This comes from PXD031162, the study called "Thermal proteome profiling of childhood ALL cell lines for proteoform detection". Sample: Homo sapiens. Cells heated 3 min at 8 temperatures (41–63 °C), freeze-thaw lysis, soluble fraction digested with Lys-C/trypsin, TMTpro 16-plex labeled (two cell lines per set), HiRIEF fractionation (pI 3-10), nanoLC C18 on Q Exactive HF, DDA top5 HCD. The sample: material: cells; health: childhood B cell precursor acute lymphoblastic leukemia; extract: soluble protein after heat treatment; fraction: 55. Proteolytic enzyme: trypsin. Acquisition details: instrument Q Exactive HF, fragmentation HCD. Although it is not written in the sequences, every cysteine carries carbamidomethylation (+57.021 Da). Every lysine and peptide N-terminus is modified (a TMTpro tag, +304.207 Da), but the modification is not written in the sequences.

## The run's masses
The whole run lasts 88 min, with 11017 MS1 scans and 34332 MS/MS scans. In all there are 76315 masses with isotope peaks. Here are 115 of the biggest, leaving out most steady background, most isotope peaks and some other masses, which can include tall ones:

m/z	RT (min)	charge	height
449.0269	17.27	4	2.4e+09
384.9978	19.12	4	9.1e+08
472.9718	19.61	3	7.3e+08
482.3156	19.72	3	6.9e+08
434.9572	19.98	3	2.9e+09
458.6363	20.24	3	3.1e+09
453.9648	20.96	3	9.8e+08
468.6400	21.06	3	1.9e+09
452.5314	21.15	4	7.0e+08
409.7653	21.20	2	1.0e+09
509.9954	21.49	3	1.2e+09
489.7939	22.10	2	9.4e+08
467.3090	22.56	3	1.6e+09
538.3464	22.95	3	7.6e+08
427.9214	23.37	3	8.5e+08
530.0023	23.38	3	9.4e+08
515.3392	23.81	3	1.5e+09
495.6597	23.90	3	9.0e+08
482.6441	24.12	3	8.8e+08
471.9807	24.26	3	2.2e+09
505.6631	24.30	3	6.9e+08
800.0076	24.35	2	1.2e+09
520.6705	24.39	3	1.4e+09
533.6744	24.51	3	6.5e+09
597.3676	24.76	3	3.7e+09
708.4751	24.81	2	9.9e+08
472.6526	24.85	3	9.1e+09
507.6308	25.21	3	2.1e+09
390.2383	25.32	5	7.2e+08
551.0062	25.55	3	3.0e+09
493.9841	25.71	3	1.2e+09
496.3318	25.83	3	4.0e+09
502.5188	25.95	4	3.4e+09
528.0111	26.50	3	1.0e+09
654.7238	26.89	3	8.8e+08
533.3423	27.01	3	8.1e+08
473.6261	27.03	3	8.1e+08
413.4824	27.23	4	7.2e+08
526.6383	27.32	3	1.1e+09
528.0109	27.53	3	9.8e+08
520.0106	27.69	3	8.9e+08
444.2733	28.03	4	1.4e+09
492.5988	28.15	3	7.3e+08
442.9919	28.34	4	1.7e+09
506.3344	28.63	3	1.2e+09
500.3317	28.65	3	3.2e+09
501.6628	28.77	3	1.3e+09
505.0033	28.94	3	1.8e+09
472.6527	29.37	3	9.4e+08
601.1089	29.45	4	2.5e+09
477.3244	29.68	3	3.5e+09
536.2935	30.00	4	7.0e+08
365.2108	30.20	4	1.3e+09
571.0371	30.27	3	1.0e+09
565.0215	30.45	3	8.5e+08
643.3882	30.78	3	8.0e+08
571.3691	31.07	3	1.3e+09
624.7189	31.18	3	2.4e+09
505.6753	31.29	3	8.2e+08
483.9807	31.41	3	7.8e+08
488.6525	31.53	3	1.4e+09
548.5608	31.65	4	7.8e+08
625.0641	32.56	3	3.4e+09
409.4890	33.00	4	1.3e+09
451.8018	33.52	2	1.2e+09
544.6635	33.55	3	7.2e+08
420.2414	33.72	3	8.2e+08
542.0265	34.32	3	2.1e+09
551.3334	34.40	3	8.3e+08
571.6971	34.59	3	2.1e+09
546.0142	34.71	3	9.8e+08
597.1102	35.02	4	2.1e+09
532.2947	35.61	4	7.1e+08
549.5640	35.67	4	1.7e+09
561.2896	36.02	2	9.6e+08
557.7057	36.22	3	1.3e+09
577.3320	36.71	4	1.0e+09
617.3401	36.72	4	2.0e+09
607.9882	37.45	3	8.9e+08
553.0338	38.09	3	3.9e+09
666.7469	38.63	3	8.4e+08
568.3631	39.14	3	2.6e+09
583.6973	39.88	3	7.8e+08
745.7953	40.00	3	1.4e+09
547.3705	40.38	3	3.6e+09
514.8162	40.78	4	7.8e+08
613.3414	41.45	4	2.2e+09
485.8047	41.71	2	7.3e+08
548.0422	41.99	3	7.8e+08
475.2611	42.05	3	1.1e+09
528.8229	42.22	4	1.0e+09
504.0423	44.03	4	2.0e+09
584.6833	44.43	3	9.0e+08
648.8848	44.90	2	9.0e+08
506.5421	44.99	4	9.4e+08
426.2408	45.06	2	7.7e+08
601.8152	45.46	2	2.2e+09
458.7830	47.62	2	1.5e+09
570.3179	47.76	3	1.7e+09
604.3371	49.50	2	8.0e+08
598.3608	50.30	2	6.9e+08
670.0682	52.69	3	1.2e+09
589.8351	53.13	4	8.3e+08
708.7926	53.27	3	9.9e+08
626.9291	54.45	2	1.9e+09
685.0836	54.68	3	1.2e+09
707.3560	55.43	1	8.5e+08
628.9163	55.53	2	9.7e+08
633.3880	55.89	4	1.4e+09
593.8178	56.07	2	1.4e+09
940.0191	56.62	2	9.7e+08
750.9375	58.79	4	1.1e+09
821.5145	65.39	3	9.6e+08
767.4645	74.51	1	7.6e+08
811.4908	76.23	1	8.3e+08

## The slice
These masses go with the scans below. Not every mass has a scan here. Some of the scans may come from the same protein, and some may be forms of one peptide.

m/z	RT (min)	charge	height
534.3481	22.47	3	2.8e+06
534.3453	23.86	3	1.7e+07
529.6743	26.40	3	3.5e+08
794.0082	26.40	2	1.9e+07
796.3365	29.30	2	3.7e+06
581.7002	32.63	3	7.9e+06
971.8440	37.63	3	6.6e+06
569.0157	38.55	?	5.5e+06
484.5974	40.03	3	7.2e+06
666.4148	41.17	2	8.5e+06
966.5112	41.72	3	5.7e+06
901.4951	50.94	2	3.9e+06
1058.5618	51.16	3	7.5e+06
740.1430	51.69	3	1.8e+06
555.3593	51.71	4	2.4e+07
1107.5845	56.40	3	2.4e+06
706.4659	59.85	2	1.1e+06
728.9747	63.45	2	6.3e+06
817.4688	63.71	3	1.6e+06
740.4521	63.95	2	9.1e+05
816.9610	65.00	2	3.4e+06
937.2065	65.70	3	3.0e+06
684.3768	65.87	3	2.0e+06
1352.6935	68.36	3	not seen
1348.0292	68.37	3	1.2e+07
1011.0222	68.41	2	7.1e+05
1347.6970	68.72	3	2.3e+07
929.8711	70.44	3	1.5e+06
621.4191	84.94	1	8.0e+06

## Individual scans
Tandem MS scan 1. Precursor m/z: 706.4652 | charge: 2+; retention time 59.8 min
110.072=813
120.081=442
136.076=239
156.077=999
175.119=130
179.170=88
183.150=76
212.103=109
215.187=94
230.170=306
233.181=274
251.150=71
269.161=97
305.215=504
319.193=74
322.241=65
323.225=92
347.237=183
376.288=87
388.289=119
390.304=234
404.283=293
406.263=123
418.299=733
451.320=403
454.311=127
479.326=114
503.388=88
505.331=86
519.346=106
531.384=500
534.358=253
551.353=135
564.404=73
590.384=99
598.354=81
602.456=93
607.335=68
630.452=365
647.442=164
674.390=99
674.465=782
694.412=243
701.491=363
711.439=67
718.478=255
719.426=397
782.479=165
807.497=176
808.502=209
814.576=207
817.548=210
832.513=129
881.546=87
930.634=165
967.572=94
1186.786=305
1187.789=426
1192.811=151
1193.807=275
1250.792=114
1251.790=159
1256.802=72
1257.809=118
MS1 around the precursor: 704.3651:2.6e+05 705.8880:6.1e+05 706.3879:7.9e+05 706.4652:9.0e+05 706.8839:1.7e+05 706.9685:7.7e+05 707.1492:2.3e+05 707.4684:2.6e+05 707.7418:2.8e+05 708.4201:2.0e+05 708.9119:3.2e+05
Assignment: LIVALM(ox)K
Est. probability: 90%
Close rivals: ILVAIM(ox)K (10%)
These differ only by I and L, which have the same mass.
Protein: Annexin A5 (ANXA5, P08758) (or a close relative)
Explained peaks (top candidate): {"305.215": "whole tag", "390.304": "a1", "418.299": "b1", "451.320": "y1", "503.388": "a2", "531.384": "b2", "534.358": "y2-64", "598.354": "y2", "602.456": "a3", "630.452": "b3", "647.442": "y3-64", "674.465": "precursor-64^2+", "694.412": "y3-17", "701.491": "b4", "711.439": "y3", "718.478": "y4-64", "782.479": "y4", "814.576": "b5", "817.548": "y5-64", "881.546": "y5", "930.634": "y6-64"}

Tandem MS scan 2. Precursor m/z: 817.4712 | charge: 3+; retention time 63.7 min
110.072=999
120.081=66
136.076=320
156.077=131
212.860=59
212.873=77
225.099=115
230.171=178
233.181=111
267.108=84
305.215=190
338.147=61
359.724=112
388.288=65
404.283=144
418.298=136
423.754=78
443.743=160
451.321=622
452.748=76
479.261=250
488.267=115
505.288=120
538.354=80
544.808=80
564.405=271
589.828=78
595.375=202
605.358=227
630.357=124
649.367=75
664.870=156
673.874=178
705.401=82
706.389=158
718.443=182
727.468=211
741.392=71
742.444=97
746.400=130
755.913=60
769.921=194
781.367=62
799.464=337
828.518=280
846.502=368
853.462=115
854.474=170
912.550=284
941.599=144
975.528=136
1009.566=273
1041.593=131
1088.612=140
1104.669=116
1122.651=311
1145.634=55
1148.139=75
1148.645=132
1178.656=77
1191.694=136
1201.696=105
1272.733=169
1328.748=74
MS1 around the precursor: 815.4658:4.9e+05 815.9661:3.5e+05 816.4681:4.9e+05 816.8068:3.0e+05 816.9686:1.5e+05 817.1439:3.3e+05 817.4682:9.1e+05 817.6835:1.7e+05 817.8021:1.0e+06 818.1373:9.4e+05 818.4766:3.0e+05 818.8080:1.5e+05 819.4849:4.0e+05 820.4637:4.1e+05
Assignment: VSNLQYLHSYLTYIK
Est. probability: 99%
Protein: Signal recognition particle subunit SRP68 (SRP68, Q9UHB9)
Explained peaks: {"110.072": "imm H", "136.076": "imm Y", "225.099": "int. HS", "305.215": "whole tag", "404.283": "b1", "451.321": "y1", "564.405": "y2", "605.358": "b3", "630.357": "b8^2+", "673.874": "b9^2+", "718.443": "b4", "727.468": "y3", "746.400": "b10-18^2+", "828.518": "y4", "846.502": "b5", "853.462": "b12-18^2+", "941.599": "y5", "1009.566": "b6", "1104.669": "y6", "1122.651": "b7", "1191.694": "y7", "1328.748": "y8"}

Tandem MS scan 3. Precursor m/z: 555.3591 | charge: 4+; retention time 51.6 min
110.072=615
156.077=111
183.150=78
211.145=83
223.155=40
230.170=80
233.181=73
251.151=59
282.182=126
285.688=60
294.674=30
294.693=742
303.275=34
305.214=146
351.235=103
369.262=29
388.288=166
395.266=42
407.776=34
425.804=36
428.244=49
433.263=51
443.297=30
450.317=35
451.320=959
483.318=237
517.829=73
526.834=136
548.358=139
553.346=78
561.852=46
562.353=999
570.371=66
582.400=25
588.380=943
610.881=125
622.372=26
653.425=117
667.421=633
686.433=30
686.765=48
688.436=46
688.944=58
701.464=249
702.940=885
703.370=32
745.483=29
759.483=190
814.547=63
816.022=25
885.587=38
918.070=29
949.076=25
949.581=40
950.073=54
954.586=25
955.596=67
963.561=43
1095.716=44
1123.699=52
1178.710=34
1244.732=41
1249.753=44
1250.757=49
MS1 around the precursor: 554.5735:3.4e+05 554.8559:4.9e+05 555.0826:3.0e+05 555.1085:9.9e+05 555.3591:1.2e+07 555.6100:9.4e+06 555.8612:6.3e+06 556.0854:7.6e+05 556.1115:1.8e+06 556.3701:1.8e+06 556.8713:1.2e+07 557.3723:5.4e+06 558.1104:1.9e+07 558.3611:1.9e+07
Assignment: KIDSAPLALLHK
Est. probability: 99%
Protein: Serine/threonine-protein kinase Chk1 (CHEK1, O14757)
Explained peaks: {"110.072": "imm H", "183.150": "int. PL-28", "211.145": "int. PL", "223.155": "int. LH-28", "251.151": "int. LH", "282.182": "int. APL", "294.693": "y2^2+", "305.214": "whole tag", "351.235": "y3^2+", "369.262": "b1^2+", "395.266": "int. PLAL", "407.776": "y4^2+", "425.804": "b2^2+", "443.297": "y5^2+", "451.320": "y1", "483.318": "b3^2+", "517.829": "b4-18^2+", "526.834": "b4^2+", "553.346": "b5-18^2+", "562.353": "b5^2+", "570.371": "y2-18", "588.380": "y2", "610.881": "b6^2+", "667.421": "b7^2+", "701.464": "y3", "702.940": "b8^2+", "759.483": "b9^2+", "814.547": "y4", "816.022": "b10^2+", "885.587": "y5", "1095.716": "y7", "1123.699": "b5"}

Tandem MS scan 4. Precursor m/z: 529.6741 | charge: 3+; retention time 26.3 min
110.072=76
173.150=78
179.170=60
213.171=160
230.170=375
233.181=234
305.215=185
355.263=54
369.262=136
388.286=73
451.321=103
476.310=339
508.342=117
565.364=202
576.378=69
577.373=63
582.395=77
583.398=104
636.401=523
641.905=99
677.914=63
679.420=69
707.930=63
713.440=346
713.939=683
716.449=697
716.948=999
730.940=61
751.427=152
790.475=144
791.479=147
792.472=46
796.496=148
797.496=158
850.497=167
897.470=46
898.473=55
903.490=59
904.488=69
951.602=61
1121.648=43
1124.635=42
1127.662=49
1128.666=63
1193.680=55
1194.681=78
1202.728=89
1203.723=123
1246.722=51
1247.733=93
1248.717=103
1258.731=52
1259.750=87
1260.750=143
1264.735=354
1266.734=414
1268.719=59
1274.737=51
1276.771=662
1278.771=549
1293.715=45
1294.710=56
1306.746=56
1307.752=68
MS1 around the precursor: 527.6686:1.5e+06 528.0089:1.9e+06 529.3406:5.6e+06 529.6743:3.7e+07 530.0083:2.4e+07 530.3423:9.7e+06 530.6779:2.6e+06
Assignment: KVDAGGK
Est. probability: 99%
Protein: Large ribosomal subunit protein eL6 (RPL6, Q02878)
Explained peaks: {"305.215": "whole tag", "369.262": "b1^2+", "451.321": "y1", "476.310": "b3^2+", "508.342": "y2", "565.364": "y3", "636.401": "y4", "751.427": "y5", "850.497": "y6"}

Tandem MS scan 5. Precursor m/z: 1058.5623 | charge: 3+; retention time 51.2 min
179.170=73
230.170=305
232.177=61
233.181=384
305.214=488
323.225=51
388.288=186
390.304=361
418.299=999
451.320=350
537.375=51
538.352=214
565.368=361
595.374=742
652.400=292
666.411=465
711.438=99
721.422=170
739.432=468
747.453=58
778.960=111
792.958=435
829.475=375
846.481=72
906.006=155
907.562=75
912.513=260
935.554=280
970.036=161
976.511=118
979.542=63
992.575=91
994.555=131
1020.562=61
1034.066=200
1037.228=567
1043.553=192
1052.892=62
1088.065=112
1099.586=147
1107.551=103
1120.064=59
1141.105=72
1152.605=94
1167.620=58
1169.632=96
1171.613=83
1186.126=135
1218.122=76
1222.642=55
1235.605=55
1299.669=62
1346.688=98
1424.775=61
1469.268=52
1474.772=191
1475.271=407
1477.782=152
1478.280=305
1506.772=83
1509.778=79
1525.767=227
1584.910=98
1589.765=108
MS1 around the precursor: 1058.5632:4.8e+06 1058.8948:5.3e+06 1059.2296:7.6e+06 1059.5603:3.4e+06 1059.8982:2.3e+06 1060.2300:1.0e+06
Assignment: IFSSPVGCKPEQQMM(ox)YAGSK
Est. probability: 99%
Protein: Glia maturation factor beta (GMFB, P60983) (or a close relative)
Explained peaks: {"305.214": "whole tag", "390.304": "a1", "418.299": "b1", "451.320": "y1", "537.375": "a2", "538.352": "y2", "565.368": "b2", "595.374": "y3", "652.400": "b3", "666.411": "y4", "711.438": "a4", "721.422": "b4-18", "739.432": "b4", "792.958": "b9^2+", "829.475": "y5", "846.481": "int. PVGCK", "906.006": "b11^2+", "907.562": "a6", "912.513": "y6-64", "935.554": "b6", "970.036": "b12^2+", "976.511": "y6", "992.575": "b7", "1034.066": "b13^2+", "1037.228": "precursor-64^3+", "1043.553": "y7-64", "1052.892": "precursor-17^3+", "1088.065": "y14-64^2+", "1099.586": "b14^2+", "1107.551": "y7", "1120.064": "y14^2+", "1152.605": "b8", "1171.613": "y8-64", "1186.126": "y16-64^2+", "1218.122": "y16^2+", "1235.605": "y8", "1299.669": "y9-64", "1525.767": "y11-64", "1584.910": "b9", "1589.765": "y11"}

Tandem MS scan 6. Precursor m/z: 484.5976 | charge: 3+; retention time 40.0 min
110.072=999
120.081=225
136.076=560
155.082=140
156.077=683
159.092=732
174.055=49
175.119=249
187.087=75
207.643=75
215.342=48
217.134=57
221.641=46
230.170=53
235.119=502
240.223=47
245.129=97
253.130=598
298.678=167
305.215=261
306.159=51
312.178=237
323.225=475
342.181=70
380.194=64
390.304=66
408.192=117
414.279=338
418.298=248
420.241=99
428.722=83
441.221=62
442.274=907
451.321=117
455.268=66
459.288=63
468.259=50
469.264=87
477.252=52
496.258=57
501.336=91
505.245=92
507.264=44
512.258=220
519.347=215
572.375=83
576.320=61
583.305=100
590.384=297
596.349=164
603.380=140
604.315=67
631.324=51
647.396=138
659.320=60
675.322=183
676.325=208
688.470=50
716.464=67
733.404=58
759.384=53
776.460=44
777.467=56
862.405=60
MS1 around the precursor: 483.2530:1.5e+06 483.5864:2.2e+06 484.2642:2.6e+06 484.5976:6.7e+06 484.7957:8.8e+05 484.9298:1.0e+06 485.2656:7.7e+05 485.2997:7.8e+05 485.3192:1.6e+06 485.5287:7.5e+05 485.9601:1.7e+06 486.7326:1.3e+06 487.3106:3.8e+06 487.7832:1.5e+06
Assignment: ITAWYAEHR at M+1
Est. probability: 85%
Explained peaks: {"110.072": "imm H", "136.076": "imm Y", "159.092": "imm W", "175.119": "y1", "305.215": "whole tag", "312.178": "y2", "390.304": "a1", "418.298": "b1", "441.221": "y3", "501.336": "b2-18", "512.258": "y4", "519.347": "b2", "572.375": "b3-18", "590.384": "b3", "675.322": "y5", "676.325": "y5 isotope", "776.460": "b4", "777.467": "b4 isotope"}

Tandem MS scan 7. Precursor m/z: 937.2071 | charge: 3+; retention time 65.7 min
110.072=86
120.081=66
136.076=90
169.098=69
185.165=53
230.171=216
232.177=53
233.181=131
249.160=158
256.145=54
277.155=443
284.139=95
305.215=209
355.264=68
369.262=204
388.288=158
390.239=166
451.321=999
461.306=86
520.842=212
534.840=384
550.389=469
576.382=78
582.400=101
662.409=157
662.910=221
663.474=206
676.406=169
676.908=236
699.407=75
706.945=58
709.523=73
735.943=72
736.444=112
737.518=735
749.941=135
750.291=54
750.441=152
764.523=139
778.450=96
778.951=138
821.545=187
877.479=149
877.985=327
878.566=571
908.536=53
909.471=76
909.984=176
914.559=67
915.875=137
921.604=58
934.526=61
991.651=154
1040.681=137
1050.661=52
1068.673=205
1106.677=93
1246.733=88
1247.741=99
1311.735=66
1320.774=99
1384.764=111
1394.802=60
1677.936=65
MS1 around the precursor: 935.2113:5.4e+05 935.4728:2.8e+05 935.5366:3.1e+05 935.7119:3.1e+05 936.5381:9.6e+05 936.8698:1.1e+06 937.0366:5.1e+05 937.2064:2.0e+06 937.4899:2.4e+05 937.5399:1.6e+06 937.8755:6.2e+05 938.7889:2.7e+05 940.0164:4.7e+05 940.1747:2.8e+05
Assignment: KPSFPWFGM(ox)DIGGTLVK at M+1
Est. probability: 99%
Protein: Pantothenate kinase 3 (PANK3, Q9H999)
Explained peaks: {"120.081": "imm F", "256.145": "int. PW-28", "284.139": "int. PW", "305.215": "whole tag", "369.262": "b1^2+", "451.321": "y1", "461.306": "b3^2+", "534.840": "b4^2+", "550.389": "y2", "663.474": "y3", "676.406": "b6^2+", "676.908": "b6^2+ isotope", "709.523": "a1", "737.518": "b1", "749.941": "b7^2+", "750.291": "int. PWFGM(ox)D", "750.441": "b7^2+ isotope", "764.523": "y4", "778.450": "b8^2+", "778.951": "b8^2+ isotope", "821.545": "y5", "878.566": "y6", "921.604": "b3", "991.651": "y7", "1040.681": "a4", "1050.661": "b4-18", "1068.673": "b4", "1106.677": "y8", "1246.733": "y10-64", "1247.741": "y10-64 isotope"}

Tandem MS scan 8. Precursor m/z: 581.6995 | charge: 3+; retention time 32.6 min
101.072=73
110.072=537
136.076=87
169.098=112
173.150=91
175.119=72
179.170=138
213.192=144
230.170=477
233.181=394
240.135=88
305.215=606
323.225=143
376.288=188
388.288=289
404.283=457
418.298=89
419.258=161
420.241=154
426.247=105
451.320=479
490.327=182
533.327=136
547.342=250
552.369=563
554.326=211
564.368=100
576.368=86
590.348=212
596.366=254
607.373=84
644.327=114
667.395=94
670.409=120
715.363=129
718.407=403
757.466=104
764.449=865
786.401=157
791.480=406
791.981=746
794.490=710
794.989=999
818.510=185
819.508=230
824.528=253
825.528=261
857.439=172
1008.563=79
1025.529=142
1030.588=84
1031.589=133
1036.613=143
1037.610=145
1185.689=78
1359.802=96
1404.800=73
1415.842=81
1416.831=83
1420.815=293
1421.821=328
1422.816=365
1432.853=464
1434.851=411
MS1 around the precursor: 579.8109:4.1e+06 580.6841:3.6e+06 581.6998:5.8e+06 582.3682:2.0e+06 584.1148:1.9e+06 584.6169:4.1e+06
Assignment: VE(me)KPDTK
Est. probability: 90%
Protein: Large ribosomal subunit protein eL6 (RPL6, Q02878)
Explained peaks: {"305.215": "whole tag", "376.288": "a1", "404.283": "b1", "451.320": "y1", "490.327": "b3^2+", "547.342": "b2", "552.369": "y2", "596.366": "b5^2+", "667.395": "y3", "670.409": "y6^2+", "764.449": "y4"}

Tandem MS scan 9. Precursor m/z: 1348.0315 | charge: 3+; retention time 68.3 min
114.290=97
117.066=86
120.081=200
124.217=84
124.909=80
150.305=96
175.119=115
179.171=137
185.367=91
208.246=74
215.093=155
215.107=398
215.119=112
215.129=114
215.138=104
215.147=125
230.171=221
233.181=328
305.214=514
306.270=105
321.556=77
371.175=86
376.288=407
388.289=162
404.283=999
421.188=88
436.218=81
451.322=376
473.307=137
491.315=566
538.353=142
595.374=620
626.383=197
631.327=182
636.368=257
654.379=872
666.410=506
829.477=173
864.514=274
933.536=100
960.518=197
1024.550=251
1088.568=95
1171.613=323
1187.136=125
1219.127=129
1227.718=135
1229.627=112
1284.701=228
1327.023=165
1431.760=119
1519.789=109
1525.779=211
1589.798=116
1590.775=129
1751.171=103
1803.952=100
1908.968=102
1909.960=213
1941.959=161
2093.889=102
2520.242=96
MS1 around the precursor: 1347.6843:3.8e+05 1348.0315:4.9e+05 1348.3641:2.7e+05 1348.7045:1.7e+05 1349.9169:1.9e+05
Assignment: VSYPLCFIFSSPVGCKPEQQM(ox)MYAGSK at M+2
Est. probability: 95%
Protein: Glia maturation factor beta (GMFB, P60983) (or a close relative)
Explained peaks: {"120.081": "imm F", "305.214": "whole tag", "371.175": "int. PLC", "376.288": "a1", "404.283": "b1", "421.188": "int. LCF", "451.322": "y1", "473.307": "b2-18", "491.315": "b2", "538.353": "y2", "595.374": "y3", "626.383": "a3", "631.327": "int. PLCFI", "636.368": "b3-18", "654.379": "b3", "666.410": "y4", "829.477": "y5", "864.514": "b5", "960.518": "y6", "1024.550": "b6", "1171.613": "b7", "1284.701": "b8", "1431.760": "b9"}

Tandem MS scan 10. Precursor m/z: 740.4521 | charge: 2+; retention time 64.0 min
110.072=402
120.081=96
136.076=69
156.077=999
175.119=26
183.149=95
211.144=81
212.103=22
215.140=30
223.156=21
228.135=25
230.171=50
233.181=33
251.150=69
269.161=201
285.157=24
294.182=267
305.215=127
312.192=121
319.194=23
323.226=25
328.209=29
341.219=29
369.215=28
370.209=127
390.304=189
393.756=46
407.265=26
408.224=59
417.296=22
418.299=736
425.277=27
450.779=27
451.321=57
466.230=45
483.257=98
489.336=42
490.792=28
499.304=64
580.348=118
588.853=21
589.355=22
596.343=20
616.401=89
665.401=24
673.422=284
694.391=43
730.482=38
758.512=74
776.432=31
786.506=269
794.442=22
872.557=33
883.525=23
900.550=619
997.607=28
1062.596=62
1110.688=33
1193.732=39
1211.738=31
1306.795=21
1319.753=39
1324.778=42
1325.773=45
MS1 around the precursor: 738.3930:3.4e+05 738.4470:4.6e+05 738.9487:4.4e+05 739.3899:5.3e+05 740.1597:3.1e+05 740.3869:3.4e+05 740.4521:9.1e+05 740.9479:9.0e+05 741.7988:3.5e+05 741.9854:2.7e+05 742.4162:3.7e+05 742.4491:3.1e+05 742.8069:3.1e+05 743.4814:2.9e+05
Assignment: LPTGINPLTLH
Est. probability: 90%
Protein: WD repeat-containing protein 44 (WDR44, Q5JSH3)
Explained peaks: {"110.072": "imm H", "156.077": "y1", "183.149": "int. PL-28", "211.144": "int. PL", "212.103": "int. NP", "215.140": "int. LT", "228.135": "int. IN", "251.150": "y2-18", "269.161": "y2", "285.157": "int. GIN", "294.182": "int. PLT-18", "305.215": "whole tag", "312.192": "int. PLT", "369.215": "int. PTGI", "370.209": "y3", "390.304": "a1", "418.299": "b1", "425.277": "int. PLTL", "483.257": "int. PTGIN", "580.348": "y5", "616.401": "b3", "673.422": "b4", "694.391": "y6", "758.512": "a5", "786.506": "b5", "872.557": "a6", "883.525": "b6-17", "900.550": "b6", "997.607": "b7", "1062.596": "y10", "1110.688": "b8", "1193.732": "b9-18", "1211.738": "b9"}

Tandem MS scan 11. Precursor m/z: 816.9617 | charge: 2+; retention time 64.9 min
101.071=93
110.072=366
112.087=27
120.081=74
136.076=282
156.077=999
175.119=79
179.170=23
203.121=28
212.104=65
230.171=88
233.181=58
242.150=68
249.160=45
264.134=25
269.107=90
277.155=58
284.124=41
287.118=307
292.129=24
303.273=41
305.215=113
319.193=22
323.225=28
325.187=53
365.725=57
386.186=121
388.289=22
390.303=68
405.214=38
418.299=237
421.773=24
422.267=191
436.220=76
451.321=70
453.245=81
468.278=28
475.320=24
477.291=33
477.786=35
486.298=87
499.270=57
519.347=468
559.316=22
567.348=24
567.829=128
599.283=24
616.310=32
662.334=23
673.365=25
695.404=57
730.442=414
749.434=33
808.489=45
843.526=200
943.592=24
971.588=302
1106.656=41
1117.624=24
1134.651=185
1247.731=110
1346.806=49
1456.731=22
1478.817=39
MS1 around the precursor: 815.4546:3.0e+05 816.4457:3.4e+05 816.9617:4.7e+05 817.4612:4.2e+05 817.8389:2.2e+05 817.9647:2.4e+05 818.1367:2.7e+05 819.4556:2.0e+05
Assignment: LTPNLQYIVMH
Est. probability: 99%
Protein: Rab proteins geranylgeranyltransferase component A 1 (CHM, P24386)
Explained peaks: {"101.071": "imm Q", "110.072": "imm H", "136.076": "imm Y", "156.077": "y1", "212.104": "int. PN", "242.150": "int. LQ", "249.160": "int. YI-28", "264.134": "int. QY-28", "269.107": "y2-18", "277.155": "int. YI", "287.118": "y2", "292.129": "int. QY", "305.215": "whole tag", "325.187": "int. PNL", "386.186": "y3", "390.303": "a1", "405.214": "int. LQY", "418.299": "b1", "453.245": "int. PNLQ", "499.270": "y4", "519.347": "b2", "616.310": "int. PNLQY", "662.334": "y5", "730.442": "b4", "843.526": "b5", "943.592": "a6", "971.588": "b6", "1106.656": "a7", "1117.624": "b7-17", "1134.651": "b7", "1247.731": "b8", "1346.806": "b9"}

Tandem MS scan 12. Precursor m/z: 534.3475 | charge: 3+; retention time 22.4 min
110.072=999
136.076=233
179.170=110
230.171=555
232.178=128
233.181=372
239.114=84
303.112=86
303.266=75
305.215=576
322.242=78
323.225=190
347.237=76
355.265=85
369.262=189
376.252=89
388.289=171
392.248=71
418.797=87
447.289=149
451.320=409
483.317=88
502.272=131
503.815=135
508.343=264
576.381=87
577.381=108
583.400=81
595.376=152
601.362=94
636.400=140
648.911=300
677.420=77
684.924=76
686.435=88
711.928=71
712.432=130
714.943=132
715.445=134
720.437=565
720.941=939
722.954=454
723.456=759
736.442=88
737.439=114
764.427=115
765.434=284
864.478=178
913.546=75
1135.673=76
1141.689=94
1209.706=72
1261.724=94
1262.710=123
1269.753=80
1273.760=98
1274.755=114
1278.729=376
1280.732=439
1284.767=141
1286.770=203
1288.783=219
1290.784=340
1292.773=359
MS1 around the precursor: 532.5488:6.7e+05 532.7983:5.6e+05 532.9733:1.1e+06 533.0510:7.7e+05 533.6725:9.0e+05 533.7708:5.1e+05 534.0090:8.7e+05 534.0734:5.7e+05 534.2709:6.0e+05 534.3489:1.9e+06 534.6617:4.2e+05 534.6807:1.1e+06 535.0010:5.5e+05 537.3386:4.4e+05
Assignment: no peptide assigned

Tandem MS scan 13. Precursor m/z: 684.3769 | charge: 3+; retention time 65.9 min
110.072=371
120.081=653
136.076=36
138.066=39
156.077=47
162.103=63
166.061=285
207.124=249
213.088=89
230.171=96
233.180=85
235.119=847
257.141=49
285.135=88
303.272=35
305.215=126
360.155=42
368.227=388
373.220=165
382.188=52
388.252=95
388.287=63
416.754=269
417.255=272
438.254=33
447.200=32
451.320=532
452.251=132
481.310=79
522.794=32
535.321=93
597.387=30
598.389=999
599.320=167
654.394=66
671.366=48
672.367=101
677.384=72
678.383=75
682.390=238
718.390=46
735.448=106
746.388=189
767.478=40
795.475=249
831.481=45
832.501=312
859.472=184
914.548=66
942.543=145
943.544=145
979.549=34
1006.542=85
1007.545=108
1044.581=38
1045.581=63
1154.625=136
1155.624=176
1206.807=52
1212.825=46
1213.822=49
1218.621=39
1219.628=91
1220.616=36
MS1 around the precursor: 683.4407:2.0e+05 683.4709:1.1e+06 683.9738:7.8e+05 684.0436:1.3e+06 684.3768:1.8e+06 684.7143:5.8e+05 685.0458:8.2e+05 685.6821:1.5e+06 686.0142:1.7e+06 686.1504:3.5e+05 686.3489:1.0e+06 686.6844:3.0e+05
Assignment: M(ox)FFLFPDPHFK at M+1
Est. probability: 99%
Protein: tRNA (guanine-N(7)-)-methyltransferase (METTL1, Q9UBP6)
Explained peaks: {"110.072": "imm H", "120.081": "imm F", "207.124": "int. PH-28", "213.088": "int. PD", "235.119": "int. PH", "257.141": "int. HF-28", "285.135": "int. HF", "305.215": "whole tag", "360.155": "int. FPD", "368.227": "y3^2+", "382.188": "int. PHF", "416.754": "y4^2+", "417.255": "y4^2+ isotope", "447.200": "int. PDPH", "451.320": "y1", "452.251": "b1", "522.794": "y6^2+", "535.321": "b2-64", "598.389": "y2", "599.320": "b2", "682.390": "b3-64", "718.390": "a3", "735.448": "y3", "746.388": "b3", "795.475": "b4-64", "831.481": "a4", "832.501": "y4", "859.472": "b4", "942.543": "b5-64", "943.544": "b5-64 isotope", "1006.542": "b5", "1007.545": "b5 isotope", "1044.581": "y6", "1045.581": "y6 isotope", "1154.625": "b7-64", "1155.624": "b7-64 isotope", "1218.621": "b7", "1219.628": "b7 isotope"}

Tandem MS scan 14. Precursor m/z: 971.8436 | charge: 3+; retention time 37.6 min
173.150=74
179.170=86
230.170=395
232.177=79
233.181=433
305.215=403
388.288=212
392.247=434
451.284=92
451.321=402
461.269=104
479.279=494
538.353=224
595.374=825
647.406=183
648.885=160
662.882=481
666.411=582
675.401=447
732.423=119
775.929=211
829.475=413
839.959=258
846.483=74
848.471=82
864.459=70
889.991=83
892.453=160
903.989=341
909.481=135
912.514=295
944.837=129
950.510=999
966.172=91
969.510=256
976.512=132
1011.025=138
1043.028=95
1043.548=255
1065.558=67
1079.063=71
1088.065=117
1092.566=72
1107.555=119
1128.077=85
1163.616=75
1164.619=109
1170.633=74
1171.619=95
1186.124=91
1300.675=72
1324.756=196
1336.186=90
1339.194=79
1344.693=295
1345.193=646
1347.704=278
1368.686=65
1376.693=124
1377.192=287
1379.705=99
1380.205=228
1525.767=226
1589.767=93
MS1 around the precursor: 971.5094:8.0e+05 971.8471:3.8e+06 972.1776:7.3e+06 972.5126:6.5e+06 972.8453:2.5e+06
Relative to scan 5, the neutral mass is about 260.16 Da lighter. The peaks in common include that scan's y1, y2, y3, y4, y5, y6, y7 and y11. Shifted by that mass: scan 5's b3 to 392.247 (b1 here), b4 to 479.279 (b2 here), b6 to 675.401 (b4 here), b7 to 732.423 (b5 here), b8 to 892.453 (b6 here).
Assignment: SSPVGCKPEQQMM(ox)YAGSK
Est. probability: 99%
Protein: Glia maturation factor beta (GMFB, P60983) (or a close relative)
Explained peaks: {"305.215": "whole tag", "392.247": "b1", "451.284": "a2", "451.321": "y1", "461.269": "b2-18", "479.279": "b2", "538.353": "y2", "595.374": "y3", "647.406": "a4", "662.882": "b7^2+", "666.411": "y4", "675.401": "b4", "732.423": "b5", "775.929": "b9^2+", "829.475": "y5", "839.959": "b10^2+", "846.483": "int. PVGCK", "864.459": "a6", "892.453": "b6", "903.989": "b11^2+", "912.514": "y6-64", "950.510": "precursor-64^3+", "966.172": "precursor-17^3+", "969.510": "b12^2+", "976.512": "y6", "1043.028": "b13^2+", "1043.548": "y7-64", "1107.555": "y7", "1171.619": "y8-64", "1324.756": "b7", "1525.767": "y11-64", "1589.767": "y11"}

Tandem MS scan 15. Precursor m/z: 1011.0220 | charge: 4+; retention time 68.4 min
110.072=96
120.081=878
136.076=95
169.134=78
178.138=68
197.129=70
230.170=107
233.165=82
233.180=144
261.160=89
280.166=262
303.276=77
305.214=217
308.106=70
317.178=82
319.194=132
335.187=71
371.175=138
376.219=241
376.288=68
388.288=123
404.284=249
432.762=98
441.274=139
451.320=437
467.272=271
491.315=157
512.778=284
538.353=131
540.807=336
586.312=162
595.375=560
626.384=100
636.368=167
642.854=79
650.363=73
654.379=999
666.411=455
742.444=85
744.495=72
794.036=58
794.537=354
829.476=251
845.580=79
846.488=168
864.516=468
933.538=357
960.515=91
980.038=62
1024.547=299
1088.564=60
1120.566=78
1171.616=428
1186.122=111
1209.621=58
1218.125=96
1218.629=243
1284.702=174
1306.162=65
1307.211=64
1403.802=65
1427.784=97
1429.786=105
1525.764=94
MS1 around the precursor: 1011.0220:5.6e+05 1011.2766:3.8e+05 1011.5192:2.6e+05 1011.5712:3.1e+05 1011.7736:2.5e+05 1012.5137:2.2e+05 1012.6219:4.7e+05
Assignment: VSYPLCFIFSSPVGCKPEQQM(ox)MYAGSK at M+1
Est. probability: 80%
Protein: Glia maturation factor beta (GMFB, P60983) (or a close relative), if the peptide is right
Explained peaks: {"120.081": "imm F", "136.076": "imm Y", "169.134": "int. PV-28", "197.129": "int. PV", "233.165": "int. FI-28", "261.160": "int. FI", "305.214": "whole tag", "308.106": "int. CF", "371.175": "int. PLC", "376.288": "a1", "404.284": "b1", "451.320": "y1", "491.315": "b2", "538.353": "y2", "595.375": "y3", "626.384": "a3", "636.368": "b3-18", "650.363": "int. GCK", "654.379": "b3", "666.411": "y4", "829.476": "y5", "846.488": "int. PVGCK", "864.516": "b5", "960.515": "y6", "1024.547": "b6", "1171.616": "b7", "1186.122": "y16-64^2+", "1209.621": "y16-17^2+", "1218.125": "y16^2+", "1218.629": "y16^2+ isotope", "1284.702": "b8", "1525.764": "y11-64"}

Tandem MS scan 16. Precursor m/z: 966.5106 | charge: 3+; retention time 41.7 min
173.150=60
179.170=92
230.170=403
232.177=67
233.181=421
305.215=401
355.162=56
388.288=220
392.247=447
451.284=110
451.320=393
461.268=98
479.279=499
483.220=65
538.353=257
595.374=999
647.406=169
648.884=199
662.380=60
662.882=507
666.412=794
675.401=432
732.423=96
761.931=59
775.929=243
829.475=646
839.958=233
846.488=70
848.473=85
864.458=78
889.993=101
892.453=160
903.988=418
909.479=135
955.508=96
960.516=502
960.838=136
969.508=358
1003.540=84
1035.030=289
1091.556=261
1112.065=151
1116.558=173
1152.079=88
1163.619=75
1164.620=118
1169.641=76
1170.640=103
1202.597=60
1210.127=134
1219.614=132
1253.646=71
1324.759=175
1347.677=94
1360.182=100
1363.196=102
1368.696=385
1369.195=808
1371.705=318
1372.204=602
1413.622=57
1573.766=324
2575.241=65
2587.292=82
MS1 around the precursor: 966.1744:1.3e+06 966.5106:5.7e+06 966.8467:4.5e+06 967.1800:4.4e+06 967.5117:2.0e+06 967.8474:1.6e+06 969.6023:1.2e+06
Relative to scan 14, this peptide measures about 16.00 Da lighter. Recurring here: scan 14's b10^2+, b11^2+, b12^2+, y1, y2, y3, y4 and y5. Shifted by that mass, divided by the ion's charge: scan 14's b13^2+ to 1035.030, y6 to 960.516, y7 to 1091.556, y11 to 1573.766.
Assignment: SSPVGCKPEQQMMYAGSK
Est. probability: 99%
Protein: Glia maturation factor beta (GMFB, P60983) (or a close relative)
Explained peaks: {"305.215": "whole tag", "355.162": "int. PEQ", "392.247": "b1", "451.284": "a2", "451.320": "y1", "461.268": "b2-18", "479.279": "b2", "483.220": "int. PEQQ", "538.353": "y2", "595.374": "y3", "647.406": "a4", "662.882": "b7^2+", "666.412": "y4", "675.401": "b4", "732.423": "b5", "775.929": "b9^2+", "829.475": "y5", "839.958": "b10^2+", "846.488": "int. PVGCK", "864.458": "a6", "892.453": "b6", "903.988": "b11^2+", "960.516": "y6", "960.838": "precursor-17^3+", "969.508": "b12^2+", "1003.540": "y12^2+", "1035.030": "b13^2+", "1091.556": "y7", "1112.065": "y14^2+", "1116.558": "b14^2+", "1152.079": "b15^2+", "1202.597": "y8-17", "1210.127": "y16^2+", "1219.614": "y8", "1253.646": "y17^2+", "1324.759": "b7", "1347.677": "y9", "1573.766": "y11"}

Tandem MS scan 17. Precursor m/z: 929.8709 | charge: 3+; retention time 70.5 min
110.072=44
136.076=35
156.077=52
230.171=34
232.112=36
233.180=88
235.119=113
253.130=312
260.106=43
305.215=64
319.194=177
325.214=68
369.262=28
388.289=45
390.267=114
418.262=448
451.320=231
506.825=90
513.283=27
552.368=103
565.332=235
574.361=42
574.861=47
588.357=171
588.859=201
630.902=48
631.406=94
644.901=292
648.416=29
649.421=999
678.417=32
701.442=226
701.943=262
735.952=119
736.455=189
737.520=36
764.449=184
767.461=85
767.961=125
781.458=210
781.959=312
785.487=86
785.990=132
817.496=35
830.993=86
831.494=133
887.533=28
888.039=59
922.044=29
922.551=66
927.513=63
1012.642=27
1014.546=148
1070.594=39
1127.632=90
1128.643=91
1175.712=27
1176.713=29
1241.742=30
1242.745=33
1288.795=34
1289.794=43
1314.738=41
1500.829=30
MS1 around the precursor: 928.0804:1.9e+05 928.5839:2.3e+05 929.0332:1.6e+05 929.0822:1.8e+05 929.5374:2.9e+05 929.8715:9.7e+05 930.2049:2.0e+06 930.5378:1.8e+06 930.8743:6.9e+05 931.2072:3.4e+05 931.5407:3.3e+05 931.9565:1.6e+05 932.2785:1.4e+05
Assignment: KFQYLLCVLSYDPTK
Est. probability: 99%
Protein: Thiopurine S-methyltransferase (TPMT, P51580)
Explained peaks: {"136.076": "imm Y", "232.112": "int. CV-28", "260.106": "int. CV", "305.215": "whole tag", "325.214": "y3^2+", "369.262": "b1^2+", "451.320": "y1", "506.825": "b3^2+", "552.368": "y2", "588.357": "b4^2+", "588.859": "b4^2+ isotope", "631.406": "y3-18", "644.901": "b5^2+", "649.421": "y3", "701.442": "b6^2+", "701.943": "b6^2+ isotope", "737.520": "b1", "764.449": "y4", "781.458": "b7^2+", "781.959": "b7^2+ isotope", "830.993": "b8^2+", "831.494": "b8^2+ isotope", "887.533": "b9^2+", "922.044": "b10-18^2+", "927.513": "y5", "1012.642": "b3", "1014.546": "y6", "1127.632": "y7", "1128.643": "y7 isotope", "1175.712": "b4", "1176.713": "b4 isotope", "1288.795": "b5", "1289.794": "b5 isotope"}

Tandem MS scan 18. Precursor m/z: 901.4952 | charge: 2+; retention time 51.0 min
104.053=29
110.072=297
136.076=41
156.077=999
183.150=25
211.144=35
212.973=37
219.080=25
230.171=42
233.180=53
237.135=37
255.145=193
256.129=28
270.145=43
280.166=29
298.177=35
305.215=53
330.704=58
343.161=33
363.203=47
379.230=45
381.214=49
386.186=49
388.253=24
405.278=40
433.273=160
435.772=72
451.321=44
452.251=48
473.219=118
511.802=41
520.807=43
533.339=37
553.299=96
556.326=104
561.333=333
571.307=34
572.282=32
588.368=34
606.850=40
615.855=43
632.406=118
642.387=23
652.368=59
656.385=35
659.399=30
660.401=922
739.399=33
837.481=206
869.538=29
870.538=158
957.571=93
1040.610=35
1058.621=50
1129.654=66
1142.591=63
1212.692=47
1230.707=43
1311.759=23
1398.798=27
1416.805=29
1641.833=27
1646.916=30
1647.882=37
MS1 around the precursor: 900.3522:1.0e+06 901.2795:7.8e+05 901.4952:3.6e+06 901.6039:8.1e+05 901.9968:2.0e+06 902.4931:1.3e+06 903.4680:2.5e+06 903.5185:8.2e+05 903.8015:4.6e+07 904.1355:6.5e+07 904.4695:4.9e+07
Assignment: QQVPLSTATVSMVH
Est. probability: 99%
Protein: RNA polymerase II subunit A C-terminal domain phosphatase (CTDP1, Q9Y5B0)
Explained peaks: {"104.053": "imm M", "110.072": "imm H", "156.077": "y1", "183.150": "int. PL-28", "211.144": "int. PL", "219.080": "int. SM", "237.135": "y2-18", "255.145": "y2", "280.166": "int. PLS-18", "298.177": "int. PLS", "305.215": "whole tag", "386.186": "y3", "405.278": "a1", "433.273": "b1", "473.219": "y4", "533.339": "a2", "561.333": "b2", "571.307": "int. PLSTAT", "572.282": "y5", "632.406": "a3", "642.387": "b3-18", "660.401": "b3", "870.538": "b5", "957.571": "b6", "1040.610": "b7-18", "1058.621": "b7", "1129.654": "b8", "1142.591": "y11", "1212.692": "b9-18", "1230.707": "b9", "1311.759": "b10-18", "1398.798": "b11-18", "1416.805": "b11", "1646.916": "b13"}

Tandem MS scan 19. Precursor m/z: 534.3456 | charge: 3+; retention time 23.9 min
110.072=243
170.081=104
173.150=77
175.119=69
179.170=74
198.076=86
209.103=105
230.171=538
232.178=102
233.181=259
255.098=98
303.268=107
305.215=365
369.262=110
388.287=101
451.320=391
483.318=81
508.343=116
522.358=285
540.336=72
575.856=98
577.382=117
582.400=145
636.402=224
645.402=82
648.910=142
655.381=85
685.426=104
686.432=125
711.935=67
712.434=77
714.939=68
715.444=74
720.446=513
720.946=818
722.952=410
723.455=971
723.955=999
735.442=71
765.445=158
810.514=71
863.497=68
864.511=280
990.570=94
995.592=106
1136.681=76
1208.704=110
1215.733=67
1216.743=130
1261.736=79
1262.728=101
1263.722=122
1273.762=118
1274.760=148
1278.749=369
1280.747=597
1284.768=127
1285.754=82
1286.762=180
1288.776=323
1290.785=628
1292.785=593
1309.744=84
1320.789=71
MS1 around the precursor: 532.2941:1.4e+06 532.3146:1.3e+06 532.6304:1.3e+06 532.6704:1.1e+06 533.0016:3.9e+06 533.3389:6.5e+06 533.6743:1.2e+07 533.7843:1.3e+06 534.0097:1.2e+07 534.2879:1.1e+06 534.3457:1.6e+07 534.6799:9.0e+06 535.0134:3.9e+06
Assignment: no confident match

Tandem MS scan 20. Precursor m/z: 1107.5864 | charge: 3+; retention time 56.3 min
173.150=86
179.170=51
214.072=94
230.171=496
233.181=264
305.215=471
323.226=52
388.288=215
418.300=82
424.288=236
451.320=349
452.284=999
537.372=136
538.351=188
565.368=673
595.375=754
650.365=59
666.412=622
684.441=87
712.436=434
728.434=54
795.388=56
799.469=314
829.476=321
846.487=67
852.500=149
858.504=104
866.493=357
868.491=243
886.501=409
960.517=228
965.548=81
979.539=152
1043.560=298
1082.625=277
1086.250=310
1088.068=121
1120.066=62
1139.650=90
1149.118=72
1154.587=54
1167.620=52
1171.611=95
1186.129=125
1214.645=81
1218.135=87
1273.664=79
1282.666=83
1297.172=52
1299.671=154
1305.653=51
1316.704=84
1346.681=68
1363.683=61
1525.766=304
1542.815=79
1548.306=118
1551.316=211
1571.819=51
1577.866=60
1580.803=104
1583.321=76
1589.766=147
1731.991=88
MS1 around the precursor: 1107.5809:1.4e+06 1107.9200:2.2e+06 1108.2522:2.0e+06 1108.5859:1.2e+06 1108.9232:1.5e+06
Against scan 5, this peptide measures about 147.07 Da heavier. Recurring here: that scan's y1, y2, y3, y4, y5, y11, y14^2+ and y16^2+. Shifted by that mass: that scan's b1 to 565.368 (b2 here), b2 to 712.436 (b3 here), b3 to 799.469 (b4 here), b4 to 886.501 (b5 here), b6 to 1082.625 (b7 here).
Assignment: FIFSSPVGCKPEQQM(ox)MYAGSK
Est. probability: 98%
Protein: Glia maturation factor beta (GMFB, P60983) (or a close relative)
Explained peaks: {"305.215": "whole tag", "424.288": "a1", "451.320": "y1", "452.284": "b1", "537.372": "a2", "538.351": "y2", "565.368": "b2", "595.375": "y3", "650.365": "int. GCK", "666.412": "y4", "684.441": "a3", "712.436": "b3", "795.388": "y11^2+", "799.469": "b4", "829.476": "y5", "846.487": "int. PVGCK", "858.504": "a5", "866.493": "b10^2+", "868.491": "b5-18", "886.501": "b5", "960.517": "y6", "965.548": "b6-18", "979.539": "b12^2+", "1043.560": "y7-64", "1082.625": "b7", "1086.250": "precursor-64^3+", "1088.068": "y14-64^2+", "1120.066": "y14^2+", "1139.650": "b8", "1171.611": "y8-64", "1186.129": "y16-64^2+", "1218.135": "y16^2+", "1299.671": "b9", "1525.766": "y11-64", "1589.766": "y11", "1731.991": "b10"}

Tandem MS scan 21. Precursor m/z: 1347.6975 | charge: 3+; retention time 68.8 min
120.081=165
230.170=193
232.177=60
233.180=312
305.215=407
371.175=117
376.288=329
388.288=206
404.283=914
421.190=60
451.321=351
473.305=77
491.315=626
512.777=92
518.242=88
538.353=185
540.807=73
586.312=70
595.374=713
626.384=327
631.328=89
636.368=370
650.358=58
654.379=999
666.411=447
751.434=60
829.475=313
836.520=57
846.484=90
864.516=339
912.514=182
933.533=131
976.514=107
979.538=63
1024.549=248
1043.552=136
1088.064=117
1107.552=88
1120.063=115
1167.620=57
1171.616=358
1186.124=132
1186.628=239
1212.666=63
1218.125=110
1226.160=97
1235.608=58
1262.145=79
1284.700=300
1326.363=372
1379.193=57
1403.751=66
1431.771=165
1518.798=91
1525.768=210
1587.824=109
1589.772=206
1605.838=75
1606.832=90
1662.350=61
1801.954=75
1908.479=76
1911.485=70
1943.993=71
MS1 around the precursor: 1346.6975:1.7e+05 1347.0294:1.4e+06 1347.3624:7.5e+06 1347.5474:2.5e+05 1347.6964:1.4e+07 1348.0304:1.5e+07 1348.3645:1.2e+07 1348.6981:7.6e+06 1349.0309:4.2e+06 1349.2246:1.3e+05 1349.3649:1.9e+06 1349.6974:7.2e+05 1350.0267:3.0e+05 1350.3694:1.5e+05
Assignment: VSYPLCFIFSSPVGCKPEQQMM(ox)YAGSK at M+1
Est. probability: 90%
Close rivals: VSYPLCFIFSSPVGCKPEQQM(ox)MYAGSK at M+1 (5%)
The fragments leave the site open.
Protein: Glia maturation factor beta (GMFB, P60983) (or a close relative)
Explained peaks (top candidate): {"120.081": "imm F", "305.215": "whole tag", "371.175": "int. PLC", "376.288": "a1", "404.283": "b1", "421.190": "int. LCF", "451.321": "y1", "473.305": "b2-18", "491.315": "b2", "518.242": "int. PLCF", "538.353": "y2", "595.374": "y3", "626.384": "a3", "631.328": "int. PLCFI", "636.368": "b3-18", "650.358": "int. GCK", "654.379": "b3", "666.411": "y4", "751.434": "b4", "829.475": "y5", "836.520": "a5", "846.484": "int. PVGCK", "864.516": "b5", "912.514": "y6-64", "976.514": "y6", "1024.549": "b6", "1043.552": "y7-64", "1088.064": "y14-64^2+", "1107.552": "y7", "1120.063": "y14^2+", "1171.616": "b7", "1186.124": "y16-64^2+", "1186.628": "y16-64^2+ isotope", "1218.125": "y16^2+", "1226.160": "b16^2+", "1235.608": "y8", "1284.700": "b8", "1431.771": "b9", "1518.798": "b10", "1525.768": "y11-64", "1587.824": "b11-18", "1589.772": "y11", "1605.838": "b11", "1606.832": "b11 isotope", "1801.954": "b13"}

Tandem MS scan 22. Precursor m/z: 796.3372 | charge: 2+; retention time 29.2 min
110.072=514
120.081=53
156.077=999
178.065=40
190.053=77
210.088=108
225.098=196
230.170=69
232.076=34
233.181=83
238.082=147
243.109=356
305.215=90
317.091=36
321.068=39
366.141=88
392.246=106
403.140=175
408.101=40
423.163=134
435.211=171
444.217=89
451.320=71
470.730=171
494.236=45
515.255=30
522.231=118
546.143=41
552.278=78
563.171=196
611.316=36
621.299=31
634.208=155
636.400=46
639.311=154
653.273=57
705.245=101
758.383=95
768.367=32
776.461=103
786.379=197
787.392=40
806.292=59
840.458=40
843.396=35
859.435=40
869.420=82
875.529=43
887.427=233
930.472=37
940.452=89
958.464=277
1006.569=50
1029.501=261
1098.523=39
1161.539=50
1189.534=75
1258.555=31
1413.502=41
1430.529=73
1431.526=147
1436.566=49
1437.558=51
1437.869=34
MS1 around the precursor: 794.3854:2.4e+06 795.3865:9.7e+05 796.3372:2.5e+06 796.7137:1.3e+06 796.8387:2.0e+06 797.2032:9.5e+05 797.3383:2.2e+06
Assignment: SCSFTAACCSH
Est. probability: 99%
Protein: Ribonuclease inhibitor (RNH1, P13489)
Explained peaks: {"110.072": "imm H", "120.081": "imm F", "156.077": "y1", "225.098": "y2-18", "232.076": "int. AC", "243.109": "y2", "305.215": "whole tag", "321.068": "int. CC", "392.246": "b1", "403.140": "y3", "408.101": "int. CCS", "552.278": "b2", "563.171": "y4", "611.316": "a3", "621.299": "b3-18", "634.208": "y5", "639.311": "b3", "705.245": "y6", "758.383": "a4", "768.367": "b4-18", "786.379": "b4", "806.292": "y7", "859.435": "a5", "869.420": "b5-18", "887.427": "b5", "930.472": "a6", "940.452": "b6-18", "958.464": "b6", "1029.501": "b7", "1161.539": "a8", "1189.534": "b8"}

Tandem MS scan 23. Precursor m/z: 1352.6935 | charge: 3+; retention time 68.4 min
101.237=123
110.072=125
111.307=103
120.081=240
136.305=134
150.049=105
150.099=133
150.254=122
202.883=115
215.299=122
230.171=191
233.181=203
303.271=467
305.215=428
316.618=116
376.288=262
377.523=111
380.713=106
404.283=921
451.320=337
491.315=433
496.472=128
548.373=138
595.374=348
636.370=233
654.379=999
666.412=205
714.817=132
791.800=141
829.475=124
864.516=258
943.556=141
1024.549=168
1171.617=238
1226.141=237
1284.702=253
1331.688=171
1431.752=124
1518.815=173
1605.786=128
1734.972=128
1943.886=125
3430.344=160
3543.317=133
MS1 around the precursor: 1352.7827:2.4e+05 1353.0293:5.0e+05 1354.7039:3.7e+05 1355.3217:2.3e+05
Compared with scan 20, this peptide measures about 735.32 Da heavier. Recurring here: scan 20's y1, y3, y4 and y5.
Assignment: VSYPLCFIFSSPVGCKPEQQM(ox)M(ox)YAGSK
Est. probability: 99%
Protein: Glia maturation factor beta (GMFB, P60983) (or a close relative)
Explained peaks: {"120.081": "imm F", "305.215": "whole tag", "376.288": "a1", "404.283": "b1", "451.320": "y1", "491.315": "b2", "595.374": "y3", "636.370": "b3-18", "654.379": "b3", "666.412": "y4", "829.475": "y5", "864.516": "b5", "1024.549": "b6", "1171.617": "b7", "1284.702": "b8"}

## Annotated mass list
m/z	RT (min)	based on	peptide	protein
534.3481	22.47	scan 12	not assigned	-
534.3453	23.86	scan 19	not assigned	-
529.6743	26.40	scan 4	KVDAGGK	RPL6
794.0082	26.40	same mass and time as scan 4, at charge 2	KVDAGGK	RPL6
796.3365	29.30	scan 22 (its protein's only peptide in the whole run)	SCSFTAACCSH	RNH1 (rests on one peptide)
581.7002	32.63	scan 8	VE(me)KPDTK	RPL6
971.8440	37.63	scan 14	SSPVGCKPEQQMM(ox)YAGSK	GMFB (or a close relative)
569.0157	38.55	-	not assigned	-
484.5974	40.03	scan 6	ITAWYAEHR at M+1	-
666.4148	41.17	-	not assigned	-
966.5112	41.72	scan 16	SSPVGCKPEQQMMYAGSK	GMFB (or a close relative)
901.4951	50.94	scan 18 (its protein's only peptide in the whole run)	QQVPLSTATVSMVH	CTDP1 (rests on one peptide)
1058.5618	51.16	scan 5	IFSSPVGCKPEQQMM(ox)YAGSK	GMFB (or a close relative)
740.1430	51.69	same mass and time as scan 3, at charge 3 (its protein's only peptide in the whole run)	KIDSAPLALLHK	CHEK1 (rests on one peptide)
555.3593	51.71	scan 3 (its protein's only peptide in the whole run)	KIDSAPLALLHK	CHEK1 (rests on one peptide)
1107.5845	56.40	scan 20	FIFSSPVGCKPEQQM(ox)MYAGSK	GMFB (or a close relative)
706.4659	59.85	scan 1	LIVALM(ox)K	ANXA5 (or a close relative)
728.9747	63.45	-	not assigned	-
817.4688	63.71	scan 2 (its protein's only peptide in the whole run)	VSNLQYLHSYLTYIK	SRP68 (rests on one peptide)
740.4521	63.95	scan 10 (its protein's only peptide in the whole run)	LPTGINPLTLH	WDR44 (rests on one peptide)
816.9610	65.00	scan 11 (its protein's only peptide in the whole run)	LTPNLQYIVMH	CHM (rests on one peptide)
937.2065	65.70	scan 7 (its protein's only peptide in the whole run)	KPSFPWFGM(ox)DIGGTLVK at M+1	PANK3 (rests on one peptide)
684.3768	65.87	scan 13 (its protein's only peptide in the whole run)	M(ox)FFLFPDPHFK at M+1	METTL1 (rests on one peptide)
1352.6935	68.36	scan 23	VSYPLCFIFSSPVGCKPEQQM(ox)M(ox)YAGSK	GMFB (or a close relative)
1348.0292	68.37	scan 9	VSYPLCFIFSSPVGCKPEQQM(ox)MYAGSK at M+2	GMFB (or a close relative)
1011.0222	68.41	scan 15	VSYPLCFIFSSPVGCKPEQQM(ox)MYAGSK at M+1 (uncertain)	GMFB (or a close relative), if the peptide is right
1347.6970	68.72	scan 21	VSYPLCFIFSSPVGCKPEQQMM(ox)YAGSK at M+1 (site uncertain)	GMFB (or a close relative)
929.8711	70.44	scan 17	KFQYLLCVLSYDPTK	TPMT
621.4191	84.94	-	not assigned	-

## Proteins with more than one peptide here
- Scans 4 and 8: 2 peptides of Large ribosomal subunit protein eL6 (RPL6, Q02878). These scans cover residues 6-12 and 20-26 of its 288 residues.
- Scans 5, 9, 14, 16, 20, 21 and 23: 4 peptides of Glia maturation factor beta (GMFB, P60983). These scans cover residues 82-108 of its 142 residues. Each could also come from a close relative. Scan 15 may belong here too.